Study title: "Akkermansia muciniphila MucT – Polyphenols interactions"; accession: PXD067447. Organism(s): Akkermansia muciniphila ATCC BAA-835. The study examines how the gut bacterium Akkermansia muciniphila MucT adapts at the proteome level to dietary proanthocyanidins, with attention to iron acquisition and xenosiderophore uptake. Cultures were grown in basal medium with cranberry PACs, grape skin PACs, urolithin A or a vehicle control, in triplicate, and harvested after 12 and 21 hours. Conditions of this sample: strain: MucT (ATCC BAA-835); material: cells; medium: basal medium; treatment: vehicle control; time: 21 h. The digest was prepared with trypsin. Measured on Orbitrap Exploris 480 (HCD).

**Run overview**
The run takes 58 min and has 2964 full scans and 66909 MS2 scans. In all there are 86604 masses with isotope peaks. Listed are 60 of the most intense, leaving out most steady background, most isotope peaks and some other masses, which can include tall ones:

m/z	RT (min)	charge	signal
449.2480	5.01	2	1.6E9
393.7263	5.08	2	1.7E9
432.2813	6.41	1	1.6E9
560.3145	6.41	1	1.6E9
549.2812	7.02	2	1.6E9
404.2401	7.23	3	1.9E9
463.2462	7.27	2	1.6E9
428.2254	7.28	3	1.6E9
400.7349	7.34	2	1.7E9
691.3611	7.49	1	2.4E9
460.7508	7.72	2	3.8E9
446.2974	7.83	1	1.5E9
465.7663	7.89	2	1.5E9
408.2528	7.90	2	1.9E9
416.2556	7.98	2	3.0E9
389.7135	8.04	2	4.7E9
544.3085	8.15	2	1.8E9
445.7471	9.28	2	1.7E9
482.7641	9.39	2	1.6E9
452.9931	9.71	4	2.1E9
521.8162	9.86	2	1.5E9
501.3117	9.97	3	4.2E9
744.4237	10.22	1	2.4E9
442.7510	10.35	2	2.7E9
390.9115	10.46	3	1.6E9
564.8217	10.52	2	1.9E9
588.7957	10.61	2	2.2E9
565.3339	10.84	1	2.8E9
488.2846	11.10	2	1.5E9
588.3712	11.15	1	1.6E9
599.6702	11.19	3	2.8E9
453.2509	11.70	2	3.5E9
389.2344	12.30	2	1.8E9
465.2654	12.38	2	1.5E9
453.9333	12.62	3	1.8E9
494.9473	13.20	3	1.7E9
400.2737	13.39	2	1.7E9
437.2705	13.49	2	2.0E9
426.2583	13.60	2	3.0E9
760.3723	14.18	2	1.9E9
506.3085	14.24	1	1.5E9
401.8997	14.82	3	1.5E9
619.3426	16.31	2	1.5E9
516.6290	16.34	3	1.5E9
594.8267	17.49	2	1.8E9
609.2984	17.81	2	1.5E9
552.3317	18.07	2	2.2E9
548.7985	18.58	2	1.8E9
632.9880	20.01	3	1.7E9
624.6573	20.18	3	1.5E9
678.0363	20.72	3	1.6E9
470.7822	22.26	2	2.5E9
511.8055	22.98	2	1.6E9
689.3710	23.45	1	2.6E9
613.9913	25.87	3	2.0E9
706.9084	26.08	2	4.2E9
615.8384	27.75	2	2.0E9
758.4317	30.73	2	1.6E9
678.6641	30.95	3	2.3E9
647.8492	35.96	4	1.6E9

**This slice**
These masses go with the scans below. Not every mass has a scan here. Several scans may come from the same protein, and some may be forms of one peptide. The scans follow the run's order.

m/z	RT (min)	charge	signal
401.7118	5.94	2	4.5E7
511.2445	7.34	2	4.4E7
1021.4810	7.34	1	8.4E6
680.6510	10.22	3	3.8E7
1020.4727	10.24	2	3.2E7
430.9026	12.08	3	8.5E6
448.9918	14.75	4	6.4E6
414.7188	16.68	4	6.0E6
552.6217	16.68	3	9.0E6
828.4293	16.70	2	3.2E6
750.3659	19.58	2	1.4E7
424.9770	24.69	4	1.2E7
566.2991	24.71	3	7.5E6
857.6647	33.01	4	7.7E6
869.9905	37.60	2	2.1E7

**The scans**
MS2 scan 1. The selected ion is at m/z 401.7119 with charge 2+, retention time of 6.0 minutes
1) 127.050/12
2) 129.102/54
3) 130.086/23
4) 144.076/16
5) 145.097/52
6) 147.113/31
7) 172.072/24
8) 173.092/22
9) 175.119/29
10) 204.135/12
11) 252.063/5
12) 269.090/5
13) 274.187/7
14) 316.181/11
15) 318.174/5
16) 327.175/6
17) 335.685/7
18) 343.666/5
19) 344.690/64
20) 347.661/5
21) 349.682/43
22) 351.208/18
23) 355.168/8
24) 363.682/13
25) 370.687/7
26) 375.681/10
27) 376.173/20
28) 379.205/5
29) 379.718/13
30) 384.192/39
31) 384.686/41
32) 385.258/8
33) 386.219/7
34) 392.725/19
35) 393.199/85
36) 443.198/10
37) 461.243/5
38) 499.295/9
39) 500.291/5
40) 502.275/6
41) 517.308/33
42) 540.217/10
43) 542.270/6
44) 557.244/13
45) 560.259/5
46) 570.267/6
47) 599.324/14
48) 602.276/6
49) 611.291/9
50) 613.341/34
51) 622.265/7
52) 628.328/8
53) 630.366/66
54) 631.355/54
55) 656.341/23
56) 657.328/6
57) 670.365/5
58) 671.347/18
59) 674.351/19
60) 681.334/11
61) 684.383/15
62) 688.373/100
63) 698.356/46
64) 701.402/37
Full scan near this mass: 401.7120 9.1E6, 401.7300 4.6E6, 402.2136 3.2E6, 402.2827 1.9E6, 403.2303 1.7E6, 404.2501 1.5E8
Peptide: NGNDRVK - very strong
From: Transcription termination factor Rho (rho, B2UQ10)
Assigned peaks:
ion	m/z
y1	147.113
y4	517.308
y5	631.355
y5++	316.181
y6	688.373
y6++	344.690
b2	172.072
b5	557.244
y1-H2O	129.102
y1-NH3	130.086
y3-NH3	385.258
y4-H2O	499.295
y5-H2O	613.341
y6-H2O	670.365
y6-NH3	671.347
y6-H2O++	335.685
b3-NH3	269.090
b5-NH3	540.217
a2	144.076
parent-NH3++	393.199
int GNDR	443.198

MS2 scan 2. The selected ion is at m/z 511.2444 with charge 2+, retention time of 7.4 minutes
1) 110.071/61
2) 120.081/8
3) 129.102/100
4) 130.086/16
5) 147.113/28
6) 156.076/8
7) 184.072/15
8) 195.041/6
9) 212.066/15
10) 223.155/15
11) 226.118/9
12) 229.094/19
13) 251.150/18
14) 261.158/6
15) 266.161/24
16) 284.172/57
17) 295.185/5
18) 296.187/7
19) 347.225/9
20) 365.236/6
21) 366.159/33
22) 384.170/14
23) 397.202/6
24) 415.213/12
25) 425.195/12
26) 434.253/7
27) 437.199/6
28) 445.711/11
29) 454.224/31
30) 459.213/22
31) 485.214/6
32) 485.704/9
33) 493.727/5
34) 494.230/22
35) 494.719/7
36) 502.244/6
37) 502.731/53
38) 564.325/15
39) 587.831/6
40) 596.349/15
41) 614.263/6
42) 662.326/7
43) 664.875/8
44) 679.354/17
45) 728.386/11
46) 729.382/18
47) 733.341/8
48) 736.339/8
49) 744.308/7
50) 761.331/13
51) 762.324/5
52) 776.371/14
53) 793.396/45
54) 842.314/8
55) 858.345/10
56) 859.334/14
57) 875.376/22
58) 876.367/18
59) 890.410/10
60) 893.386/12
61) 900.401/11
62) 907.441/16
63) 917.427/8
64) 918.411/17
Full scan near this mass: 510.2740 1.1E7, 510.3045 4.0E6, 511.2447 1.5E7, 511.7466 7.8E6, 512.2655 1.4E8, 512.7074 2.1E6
Peptide: NNNDRFNK - very strong
From: Transcription termination factor Rho (rho, B2UQ10)
Assigned peaks:
ion	m/z
y1	147.113
y2	261.158
y4	564.325
y5	679.354
y6	793.396
y6++	397.202
y7	907.441
y7++	454.224
b2	229.094
b5	614.263
b6	761.331
b7	875.376
y1-H2O	129.102
y1-NH3	130.086
y5-NH3	662.326
y6-NH3	776.371
y7-NH3	890.410
y7-NH3++	445.711
b2-NH3	212.066
b6-NH3	744.308
b7-NH3	858.345
a6	733.341
parent-H2O++	502.244
parent-NH3++	502.731
Imm-F	120.081

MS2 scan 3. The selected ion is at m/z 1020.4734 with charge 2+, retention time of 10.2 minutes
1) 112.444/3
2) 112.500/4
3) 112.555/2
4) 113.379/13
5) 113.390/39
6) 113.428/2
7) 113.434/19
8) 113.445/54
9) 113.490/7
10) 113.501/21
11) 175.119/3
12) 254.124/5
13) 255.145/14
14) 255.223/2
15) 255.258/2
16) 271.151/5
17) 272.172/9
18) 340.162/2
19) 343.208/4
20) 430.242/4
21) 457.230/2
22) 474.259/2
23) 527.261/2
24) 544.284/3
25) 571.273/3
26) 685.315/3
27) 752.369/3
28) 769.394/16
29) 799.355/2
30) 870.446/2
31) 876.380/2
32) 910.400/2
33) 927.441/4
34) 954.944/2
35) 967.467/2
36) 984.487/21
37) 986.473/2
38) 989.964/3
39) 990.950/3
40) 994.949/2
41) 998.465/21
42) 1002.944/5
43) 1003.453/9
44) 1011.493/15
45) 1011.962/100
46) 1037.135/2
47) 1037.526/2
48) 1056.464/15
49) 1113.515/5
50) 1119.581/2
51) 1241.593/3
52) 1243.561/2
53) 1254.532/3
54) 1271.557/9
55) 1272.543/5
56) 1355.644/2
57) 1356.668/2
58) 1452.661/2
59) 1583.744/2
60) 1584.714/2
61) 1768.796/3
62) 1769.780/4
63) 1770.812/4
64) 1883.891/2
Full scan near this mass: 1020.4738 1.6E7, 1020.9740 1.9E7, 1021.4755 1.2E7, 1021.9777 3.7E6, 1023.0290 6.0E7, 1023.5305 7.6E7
Peptide: NRWNNNQEGGTPQNSAPR - very strong
From: Transcription termination factor Rho (rho, B2UQ10)
Assigned peaks:
ion	m/z
y1	175.119
y2	272.172
y3	343.208
y4	430.242
y5	544.284
y7	769.394
y8	870.446
y10	984.487
y11	1113.515
y12	1241.593
y13	1355.644
y15	1583.744
y16	1769.780
b2	271.151
b3	457.230
b4	571.273
b5	685.315
b6	799.355
b8	1056.464
b11	1271.557
b16	1768.796
y2-NH3	255.145
y5-NH3	527.261
y7-NH3	752.369
y10-NH3	967.467
y14-NH3	1452.661
y17-NH3++	954.944
b2-NH3	254.124
b7-NH3	910.400
b11-NH3	1254.532
b16-NH3++	876.380
a11	1243.561
parent-NH3++	1011.962
int PQN	340.162

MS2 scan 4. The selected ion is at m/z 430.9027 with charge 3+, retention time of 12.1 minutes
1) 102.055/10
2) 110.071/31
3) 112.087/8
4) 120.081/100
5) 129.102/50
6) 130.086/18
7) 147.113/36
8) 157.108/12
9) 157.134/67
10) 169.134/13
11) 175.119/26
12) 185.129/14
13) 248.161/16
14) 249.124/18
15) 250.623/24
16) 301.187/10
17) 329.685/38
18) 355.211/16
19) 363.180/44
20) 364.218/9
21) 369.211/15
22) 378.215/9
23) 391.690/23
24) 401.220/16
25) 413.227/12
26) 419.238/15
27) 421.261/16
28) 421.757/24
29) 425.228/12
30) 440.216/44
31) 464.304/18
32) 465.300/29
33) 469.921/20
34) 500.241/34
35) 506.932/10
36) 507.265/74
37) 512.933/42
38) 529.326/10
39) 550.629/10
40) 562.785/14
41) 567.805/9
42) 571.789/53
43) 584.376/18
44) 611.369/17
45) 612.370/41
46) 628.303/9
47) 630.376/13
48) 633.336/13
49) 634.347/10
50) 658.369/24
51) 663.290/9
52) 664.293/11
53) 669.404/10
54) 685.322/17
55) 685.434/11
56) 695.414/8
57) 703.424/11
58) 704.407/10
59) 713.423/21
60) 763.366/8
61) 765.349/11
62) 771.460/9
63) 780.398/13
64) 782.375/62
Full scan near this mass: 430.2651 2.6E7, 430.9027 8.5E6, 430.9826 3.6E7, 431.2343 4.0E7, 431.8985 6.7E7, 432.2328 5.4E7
Peptide: RISFETRPER - strong
From: Transcription termination factor Rho (rho, B2UQ10)
Assigned peaks:
ion	m/z
y1	175.119
y3	401.220
y5	658.369
y5++	329.685
y9++	567.805
b5	633.336
y1-H2O	157.108
parent-NH3+++	425.228
Imm-E	102.055
Imm-R-NH3	112.087
Imm-F	120.081
Probably co-isolated: ALEKRPFPPGQHGMR (4+, m/z 430.98): b2 185.129, y3 363.180, y4 500.241, y5 628.303, y6 685.322, y7 782.375

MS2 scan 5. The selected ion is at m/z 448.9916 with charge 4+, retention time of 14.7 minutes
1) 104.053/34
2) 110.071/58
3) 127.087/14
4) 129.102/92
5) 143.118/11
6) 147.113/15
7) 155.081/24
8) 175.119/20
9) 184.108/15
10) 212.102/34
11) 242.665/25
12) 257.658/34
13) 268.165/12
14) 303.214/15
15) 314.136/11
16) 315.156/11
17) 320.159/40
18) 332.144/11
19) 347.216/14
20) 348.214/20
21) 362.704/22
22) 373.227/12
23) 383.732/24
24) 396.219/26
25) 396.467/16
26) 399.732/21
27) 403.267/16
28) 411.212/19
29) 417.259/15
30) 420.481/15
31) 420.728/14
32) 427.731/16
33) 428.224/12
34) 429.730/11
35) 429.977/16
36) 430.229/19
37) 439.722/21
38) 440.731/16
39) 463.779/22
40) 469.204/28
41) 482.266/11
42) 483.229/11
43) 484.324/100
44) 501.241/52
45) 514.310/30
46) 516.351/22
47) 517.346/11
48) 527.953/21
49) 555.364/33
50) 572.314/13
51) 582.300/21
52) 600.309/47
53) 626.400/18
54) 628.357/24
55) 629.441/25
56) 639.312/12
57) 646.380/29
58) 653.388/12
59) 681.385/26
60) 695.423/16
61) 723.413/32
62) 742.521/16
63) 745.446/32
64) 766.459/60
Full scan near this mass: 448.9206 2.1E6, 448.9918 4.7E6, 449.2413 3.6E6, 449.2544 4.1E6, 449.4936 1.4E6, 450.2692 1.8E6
Peptide: NPHFEELKAVNPNKR - very strong
From: Transcription termination factor Rho (rho, B2UQ10)
Assigned peaks:
ion	m/z
y1	175.119
y2	303.214
y3	417.259
y4	514.310
y4++	257.658
y5	628.357
y7++	399.732
y8++	463.779
y9+++	347.216
y12+++	482.266
y13+++	527.953
y13++++	396.219
y14++++	420.481
b2	212.102
a2	184.108
Imm-H	110.071
y13++++ isotope	396.467
y14++++ isotope	420.728

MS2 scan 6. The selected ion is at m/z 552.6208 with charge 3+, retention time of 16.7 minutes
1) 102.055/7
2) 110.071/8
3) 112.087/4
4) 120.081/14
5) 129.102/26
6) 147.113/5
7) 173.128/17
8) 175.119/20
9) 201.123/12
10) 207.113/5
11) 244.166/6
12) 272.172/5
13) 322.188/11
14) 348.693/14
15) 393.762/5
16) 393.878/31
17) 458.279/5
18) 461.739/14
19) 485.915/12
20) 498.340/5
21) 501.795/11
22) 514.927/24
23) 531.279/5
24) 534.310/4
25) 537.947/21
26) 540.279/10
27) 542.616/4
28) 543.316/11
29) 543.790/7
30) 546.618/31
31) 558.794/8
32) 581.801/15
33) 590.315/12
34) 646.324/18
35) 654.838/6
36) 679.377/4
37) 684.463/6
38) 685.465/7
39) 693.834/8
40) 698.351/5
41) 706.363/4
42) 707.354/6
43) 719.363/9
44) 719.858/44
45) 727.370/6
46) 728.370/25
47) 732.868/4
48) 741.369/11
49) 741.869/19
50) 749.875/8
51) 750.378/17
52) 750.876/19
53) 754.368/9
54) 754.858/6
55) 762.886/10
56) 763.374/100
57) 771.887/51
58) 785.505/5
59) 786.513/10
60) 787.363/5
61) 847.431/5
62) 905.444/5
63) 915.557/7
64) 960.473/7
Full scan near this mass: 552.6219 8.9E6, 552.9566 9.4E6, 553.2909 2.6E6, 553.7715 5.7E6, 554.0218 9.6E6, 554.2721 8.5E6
Peptide: ISFETRPERYTTR - very strong
From: Transcription termination factor Rho (rho, B2UQ10)
Assigned peaks:
ion	m/z
y1	175.119
y4	540.279
y5++	348.693
y7++	461.739
y9++	590.315
y10++	654.838
y11++	728.370
y11+++	485.915
y12++	771.887
y12+++	514.927
b2	201.123
b8	960.473
b9++	558.794
b12++	741.369
y7-NH3	905.444
y8-NH3++	531.279
y9-NH3++	581.801
y10-NH3++	646.324
y11-H2O++	719.363
y11-NH3++	719.858
y12-H2O++	762.886
y12-NH3++	763.374
a2	173.128
parent-H2O+++	546.618
Imm-E	102.055
Imm-R-NH3	112.087
Imm-F	120.081
b12++ isotope	741.869

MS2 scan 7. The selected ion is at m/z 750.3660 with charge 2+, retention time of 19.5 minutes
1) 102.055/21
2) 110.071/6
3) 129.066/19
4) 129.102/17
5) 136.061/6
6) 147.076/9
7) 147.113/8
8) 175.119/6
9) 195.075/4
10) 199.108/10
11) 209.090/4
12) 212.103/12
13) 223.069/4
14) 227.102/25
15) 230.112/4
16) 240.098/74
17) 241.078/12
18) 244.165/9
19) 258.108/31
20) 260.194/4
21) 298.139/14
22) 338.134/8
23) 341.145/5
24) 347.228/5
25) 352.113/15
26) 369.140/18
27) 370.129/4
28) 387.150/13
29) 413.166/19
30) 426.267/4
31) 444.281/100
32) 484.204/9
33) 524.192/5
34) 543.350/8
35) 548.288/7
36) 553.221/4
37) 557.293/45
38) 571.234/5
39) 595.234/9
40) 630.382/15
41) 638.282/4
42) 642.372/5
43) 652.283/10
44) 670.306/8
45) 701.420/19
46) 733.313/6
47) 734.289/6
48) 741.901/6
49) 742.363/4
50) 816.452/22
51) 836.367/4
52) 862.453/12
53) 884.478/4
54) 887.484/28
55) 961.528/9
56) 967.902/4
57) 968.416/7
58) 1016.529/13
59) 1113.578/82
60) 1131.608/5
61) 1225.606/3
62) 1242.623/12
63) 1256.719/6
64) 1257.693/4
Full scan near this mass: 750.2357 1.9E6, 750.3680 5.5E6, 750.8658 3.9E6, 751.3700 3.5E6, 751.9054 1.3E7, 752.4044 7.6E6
Peptide: EQEPEADASVPSIK - very strong
From: Transcription termination factor Rho (rho, B2UQ10)
Assigned peaks:
ion	m/z
y1	147.113
y2	260.194
y3	347.228
y4	444.281
y5	543.350
y6	630.382
y7	701.420
y8	816.452
y9	887.484
y10	1016.529
y11	1113.578
y11++	557.293
y12	1242.623
b2	258.108
b3	387.150
b4	484.204
y1-H2O	129.102
y4-H2O	426.267
y11-H2O++	548.288
b2-H2O	240.098
b3-H2O	369.140
b3-NH3	370.129
b5-H2O	595.234
a1	102.055
a2	230.112
int EP-CO	199.108
int EP-H2O	209.090
int EP	227.102
int PEA	298.139
int PEAD	413.166
int PEADAS	571.234

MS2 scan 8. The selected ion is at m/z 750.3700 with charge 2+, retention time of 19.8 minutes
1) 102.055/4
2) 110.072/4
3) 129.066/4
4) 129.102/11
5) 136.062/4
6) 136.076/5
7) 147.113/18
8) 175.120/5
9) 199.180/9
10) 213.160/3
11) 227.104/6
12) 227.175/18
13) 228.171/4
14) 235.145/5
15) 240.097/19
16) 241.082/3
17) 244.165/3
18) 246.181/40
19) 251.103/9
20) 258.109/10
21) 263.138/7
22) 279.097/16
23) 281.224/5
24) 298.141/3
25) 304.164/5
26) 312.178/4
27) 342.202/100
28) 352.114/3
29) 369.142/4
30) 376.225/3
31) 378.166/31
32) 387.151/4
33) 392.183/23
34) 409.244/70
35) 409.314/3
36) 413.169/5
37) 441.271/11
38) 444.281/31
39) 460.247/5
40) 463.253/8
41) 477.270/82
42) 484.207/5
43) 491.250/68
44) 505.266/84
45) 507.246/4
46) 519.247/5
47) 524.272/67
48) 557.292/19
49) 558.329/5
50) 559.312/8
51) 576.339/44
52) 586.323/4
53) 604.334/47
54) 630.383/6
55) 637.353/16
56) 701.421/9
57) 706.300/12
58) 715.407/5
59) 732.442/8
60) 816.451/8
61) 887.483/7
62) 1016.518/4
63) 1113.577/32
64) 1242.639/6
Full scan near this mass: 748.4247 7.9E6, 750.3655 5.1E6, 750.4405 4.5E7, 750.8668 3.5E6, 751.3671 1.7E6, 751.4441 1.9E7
The same precursor as scan 7 and at about the same time. Recurring here: that scan's y6, y7, y8, y9, y10, y11, y11++ and y12.
Peptide: EQEPEADASVPSIK - strong
From: Transcription termination factor Rho (rho, B2UQ10)
Assigned peaks:
ion	m/z
y1	147.113
y4	444.281
y6	630.383
y7	701.421
y8	816.451
y9	887.483
y10	1016.518
y11	1113.577
y11++	557.292
y12	1242.639
b2	258.109
b3	387.151
b4	484.207
y1-H2O	129.102
b2-H2O	240.097
b2-NH3	241.082
b3-H2O	369.142
a1	102.055
int PEA	298.141
int PEAD	413.169

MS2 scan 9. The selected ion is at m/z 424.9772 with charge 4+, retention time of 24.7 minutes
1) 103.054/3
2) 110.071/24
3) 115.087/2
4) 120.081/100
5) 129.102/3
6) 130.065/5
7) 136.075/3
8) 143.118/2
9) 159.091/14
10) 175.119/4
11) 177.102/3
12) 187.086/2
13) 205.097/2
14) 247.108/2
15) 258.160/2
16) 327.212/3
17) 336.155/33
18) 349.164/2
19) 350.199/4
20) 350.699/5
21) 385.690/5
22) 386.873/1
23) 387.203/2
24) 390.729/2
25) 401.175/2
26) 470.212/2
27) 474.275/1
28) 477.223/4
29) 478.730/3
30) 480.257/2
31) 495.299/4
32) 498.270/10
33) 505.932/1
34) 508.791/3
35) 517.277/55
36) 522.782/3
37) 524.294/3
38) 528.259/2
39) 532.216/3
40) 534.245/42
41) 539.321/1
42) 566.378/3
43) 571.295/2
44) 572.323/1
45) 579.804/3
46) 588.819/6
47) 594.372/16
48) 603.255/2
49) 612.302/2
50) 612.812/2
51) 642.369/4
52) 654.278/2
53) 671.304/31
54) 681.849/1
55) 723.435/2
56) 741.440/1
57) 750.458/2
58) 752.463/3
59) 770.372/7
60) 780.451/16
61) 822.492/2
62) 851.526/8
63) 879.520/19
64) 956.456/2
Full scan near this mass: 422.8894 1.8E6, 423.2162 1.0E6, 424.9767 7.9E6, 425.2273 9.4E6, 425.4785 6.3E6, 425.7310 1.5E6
Peptide: FGLRPAVWVHGQACR - very strong
From: Transcription termination factor Rho (rho, B2UQ10)
Assigned peaks:
ion	m/z
y1	175.119
y3	349.164
y4	477.223
y5	534.245
y6	671.304
y6++	336.155
y7	770.372
y7++	385.690
y8	956.456
y8++	478.730
y9++	528.259
y11++	612.302
y13+++	498.270
y14+++	517.277
b2	205.097
b6	642.369
b7	741.440
y6-NH3	654.278
y8-NH3++	470.212
y12-NH3++	681.849
b2-H2O	187.086
b7-H2O	723.435
a2	177.102
int GLR	327.212
Imm-H	110.071
Imm-F	120.081
Imm-W	159.091

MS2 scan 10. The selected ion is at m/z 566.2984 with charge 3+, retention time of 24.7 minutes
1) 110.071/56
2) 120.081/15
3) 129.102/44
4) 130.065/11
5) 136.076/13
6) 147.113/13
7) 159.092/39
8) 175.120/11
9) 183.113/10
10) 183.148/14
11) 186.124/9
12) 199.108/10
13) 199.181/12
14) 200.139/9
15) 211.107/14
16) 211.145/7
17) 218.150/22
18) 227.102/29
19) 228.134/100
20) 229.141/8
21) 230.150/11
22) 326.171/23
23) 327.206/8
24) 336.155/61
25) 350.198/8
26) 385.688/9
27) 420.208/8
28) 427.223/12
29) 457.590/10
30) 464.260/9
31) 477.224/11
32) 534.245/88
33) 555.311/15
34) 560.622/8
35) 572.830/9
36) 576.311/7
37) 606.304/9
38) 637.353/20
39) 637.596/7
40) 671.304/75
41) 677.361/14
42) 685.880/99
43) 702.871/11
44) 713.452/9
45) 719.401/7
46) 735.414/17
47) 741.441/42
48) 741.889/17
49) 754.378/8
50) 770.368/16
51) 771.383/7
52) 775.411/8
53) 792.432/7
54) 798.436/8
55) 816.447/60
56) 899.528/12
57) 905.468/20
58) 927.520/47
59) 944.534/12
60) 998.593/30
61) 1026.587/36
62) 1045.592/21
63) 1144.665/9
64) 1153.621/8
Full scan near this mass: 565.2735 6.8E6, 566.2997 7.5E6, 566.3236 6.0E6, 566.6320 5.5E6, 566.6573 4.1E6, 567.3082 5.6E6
Same neutral mass as scan 9, at another charge and at about the same time. Shared peaks include scan 9's b7, y1, y4, y5, y6, y6++, y7 and y7++.
Peptide: FGLRPAVWVHGQACR - very strong
From: Transcription termination factor Rho (rho, B2UQ10)
Assigned peaks:
ion	m/z
y1	175.120
y4	477.224
y5	534.245
y6	671.304
y6++	336.155
y7	770.368
y7++	385.688
y14++	775.411
b7	741.441
b8	927.520
b8++	464.260
b9	1026.587
a8	899.528
a9	998.593
parent-NH3+++	560.622
Imm-H	110.071
Imm-F	120.081
Imm-W	159.092
Probably co-isolated: INVPEVTKPLSVSDAK (3+, m/z 566.32): y1 147.113, y2 218.150, b2 228.134, y4 420.208, y8 816.447, y9 944.534, y10 1045.592

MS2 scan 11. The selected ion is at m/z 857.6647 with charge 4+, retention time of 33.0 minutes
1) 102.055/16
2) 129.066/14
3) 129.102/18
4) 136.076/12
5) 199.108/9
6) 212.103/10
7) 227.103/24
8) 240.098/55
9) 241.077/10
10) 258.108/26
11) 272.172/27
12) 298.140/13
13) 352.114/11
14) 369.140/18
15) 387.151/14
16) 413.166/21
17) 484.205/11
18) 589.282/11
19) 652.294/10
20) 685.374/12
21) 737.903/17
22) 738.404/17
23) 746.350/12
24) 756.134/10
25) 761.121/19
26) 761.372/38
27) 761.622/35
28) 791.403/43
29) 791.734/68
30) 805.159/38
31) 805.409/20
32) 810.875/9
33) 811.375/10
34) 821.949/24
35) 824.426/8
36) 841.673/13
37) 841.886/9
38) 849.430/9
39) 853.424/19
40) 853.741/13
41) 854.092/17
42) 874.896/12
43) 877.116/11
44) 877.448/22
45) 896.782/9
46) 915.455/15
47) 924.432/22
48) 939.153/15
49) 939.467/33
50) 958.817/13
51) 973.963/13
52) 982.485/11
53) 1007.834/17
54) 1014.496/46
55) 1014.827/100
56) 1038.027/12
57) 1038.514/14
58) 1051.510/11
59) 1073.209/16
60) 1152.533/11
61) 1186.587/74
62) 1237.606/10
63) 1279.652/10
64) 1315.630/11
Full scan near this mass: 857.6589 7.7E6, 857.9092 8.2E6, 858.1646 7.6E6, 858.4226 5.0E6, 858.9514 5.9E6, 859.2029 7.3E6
Compared with scan 8, the neutral mass is about 1927.90 Da heavier. Recurring here: scan 8's b2, b3 and b4.
Peptide: EQEPEADASVPSIKVVQEGAADFSEDAAREPR - very strong
From: Transcription termination factor Rho (rho, B2UQ10)
Assigned peaks:
ion	m/z
y2	272.172
y10++	589.282
y14++	746.350
y15++	810.875
y16++	874.896
y17++	924.432
y18++	973.963
y19++	1038.027
y22++	1186.587
y22+++	791.403
y23+++	824.426
y24++	1279.652
y24+++	853.424
y25+++	877.116
y26+++	915.455
y29+++	1014.496
b2	258.108
b3	387.151
b4	484.205
b2-H2O	240.098
b2-NH3	241.077
b3-H2O	369.140
a1	102.055
int PEA	298.140
int PEAD	413.166
y22+++ isotope	791.734
y15++ isotope	811.375
y25+++ isotope	877.448
y29+++ isotope	1014.827

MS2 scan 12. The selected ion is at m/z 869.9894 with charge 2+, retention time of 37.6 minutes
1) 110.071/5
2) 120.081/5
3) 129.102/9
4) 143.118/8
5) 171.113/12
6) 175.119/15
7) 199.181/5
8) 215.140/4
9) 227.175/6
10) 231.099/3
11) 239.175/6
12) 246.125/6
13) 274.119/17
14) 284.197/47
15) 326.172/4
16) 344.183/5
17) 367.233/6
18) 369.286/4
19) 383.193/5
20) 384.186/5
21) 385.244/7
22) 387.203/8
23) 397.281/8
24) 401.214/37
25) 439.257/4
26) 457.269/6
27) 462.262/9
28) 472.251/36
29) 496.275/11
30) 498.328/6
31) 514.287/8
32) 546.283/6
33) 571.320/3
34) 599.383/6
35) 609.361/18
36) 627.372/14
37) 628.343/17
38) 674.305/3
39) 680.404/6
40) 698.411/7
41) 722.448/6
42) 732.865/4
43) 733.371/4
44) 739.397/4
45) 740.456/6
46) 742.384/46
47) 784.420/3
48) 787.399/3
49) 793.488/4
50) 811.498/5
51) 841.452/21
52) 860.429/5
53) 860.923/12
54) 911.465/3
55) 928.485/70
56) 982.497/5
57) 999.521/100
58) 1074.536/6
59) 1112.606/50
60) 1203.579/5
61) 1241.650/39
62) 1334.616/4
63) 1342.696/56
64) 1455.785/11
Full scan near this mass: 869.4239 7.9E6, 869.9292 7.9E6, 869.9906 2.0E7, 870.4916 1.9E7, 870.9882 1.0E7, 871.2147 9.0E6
Peptide: GILLTEIASVNGVAPER - very strong
From: Transcription termination factor Rho (rho, B2UQ10)
Assigned peaks:
ion	m/z
y1	175.119
y3	401.214
y4	472.251
y5	571.320
y6	628.343
y7	742.384
y8	841.452
y9	928.485
y10	999.521
y11	1112.606
y12	1241.650
y13	1342.696
y14	1455.785
b2	171.113
b3	284.197
b4	397.281
b5	498.328
b6	627.372
b7	740.456
b8	811.498
y3-NH3	384.186
y9-NH3	911.465
y10-NH3	982.497
b6-H2O	609.361
b7-H2O	722.448
b8-H2O	793.488
a2	143.118
a4	369.286
int IL-CO	199.181
int LT	215.140
int IL	227.175
int TE	231.099
int LTE-H2O	326.172
int LTE	344.183
int LLTE	457.269

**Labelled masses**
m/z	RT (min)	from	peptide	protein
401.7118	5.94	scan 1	NGNDRVK	rho
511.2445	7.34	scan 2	NNNDRFNK	rho
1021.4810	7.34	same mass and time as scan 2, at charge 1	NNNDRFNK	rho
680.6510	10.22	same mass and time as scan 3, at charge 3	NRWNNNQEGGTPQNSAPR	rho
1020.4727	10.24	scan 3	NRWNNNQEGGTPQNSAPR	rho
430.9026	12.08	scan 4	RISFETRPER	rho
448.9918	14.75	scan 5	NPHFEELKAVNPNKR	rho
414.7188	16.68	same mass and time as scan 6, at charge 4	ISFETRPERYTTR	rho
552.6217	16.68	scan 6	ISFETRPERYTTR	rho
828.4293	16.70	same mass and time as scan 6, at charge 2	ISFETRPERYTTR	rho
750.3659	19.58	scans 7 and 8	EQEPEADASVPSIK	rho
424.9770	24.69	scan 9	FGLRPAVWVHGQACR	rho
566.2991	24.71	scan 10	FGLRPAVWVHGQACR	rho
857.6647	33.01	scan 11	EQEPEADASVPSIKVVQEGAADFSEDAAREPR	rho
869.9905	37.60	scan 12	GILLTEIASVNGVAPER	rho

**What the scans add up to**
- Scans 1, 2, 3, 4, 5, 6, 7, 8, 9, 10, 11 and 12: 10 peptides of Transcription termination factor Rho (rho, B2UQ10). These scans cover residues 194-225, 242-249, 262-286, 332-346, 350-366 and 370-397 of its 659 residues.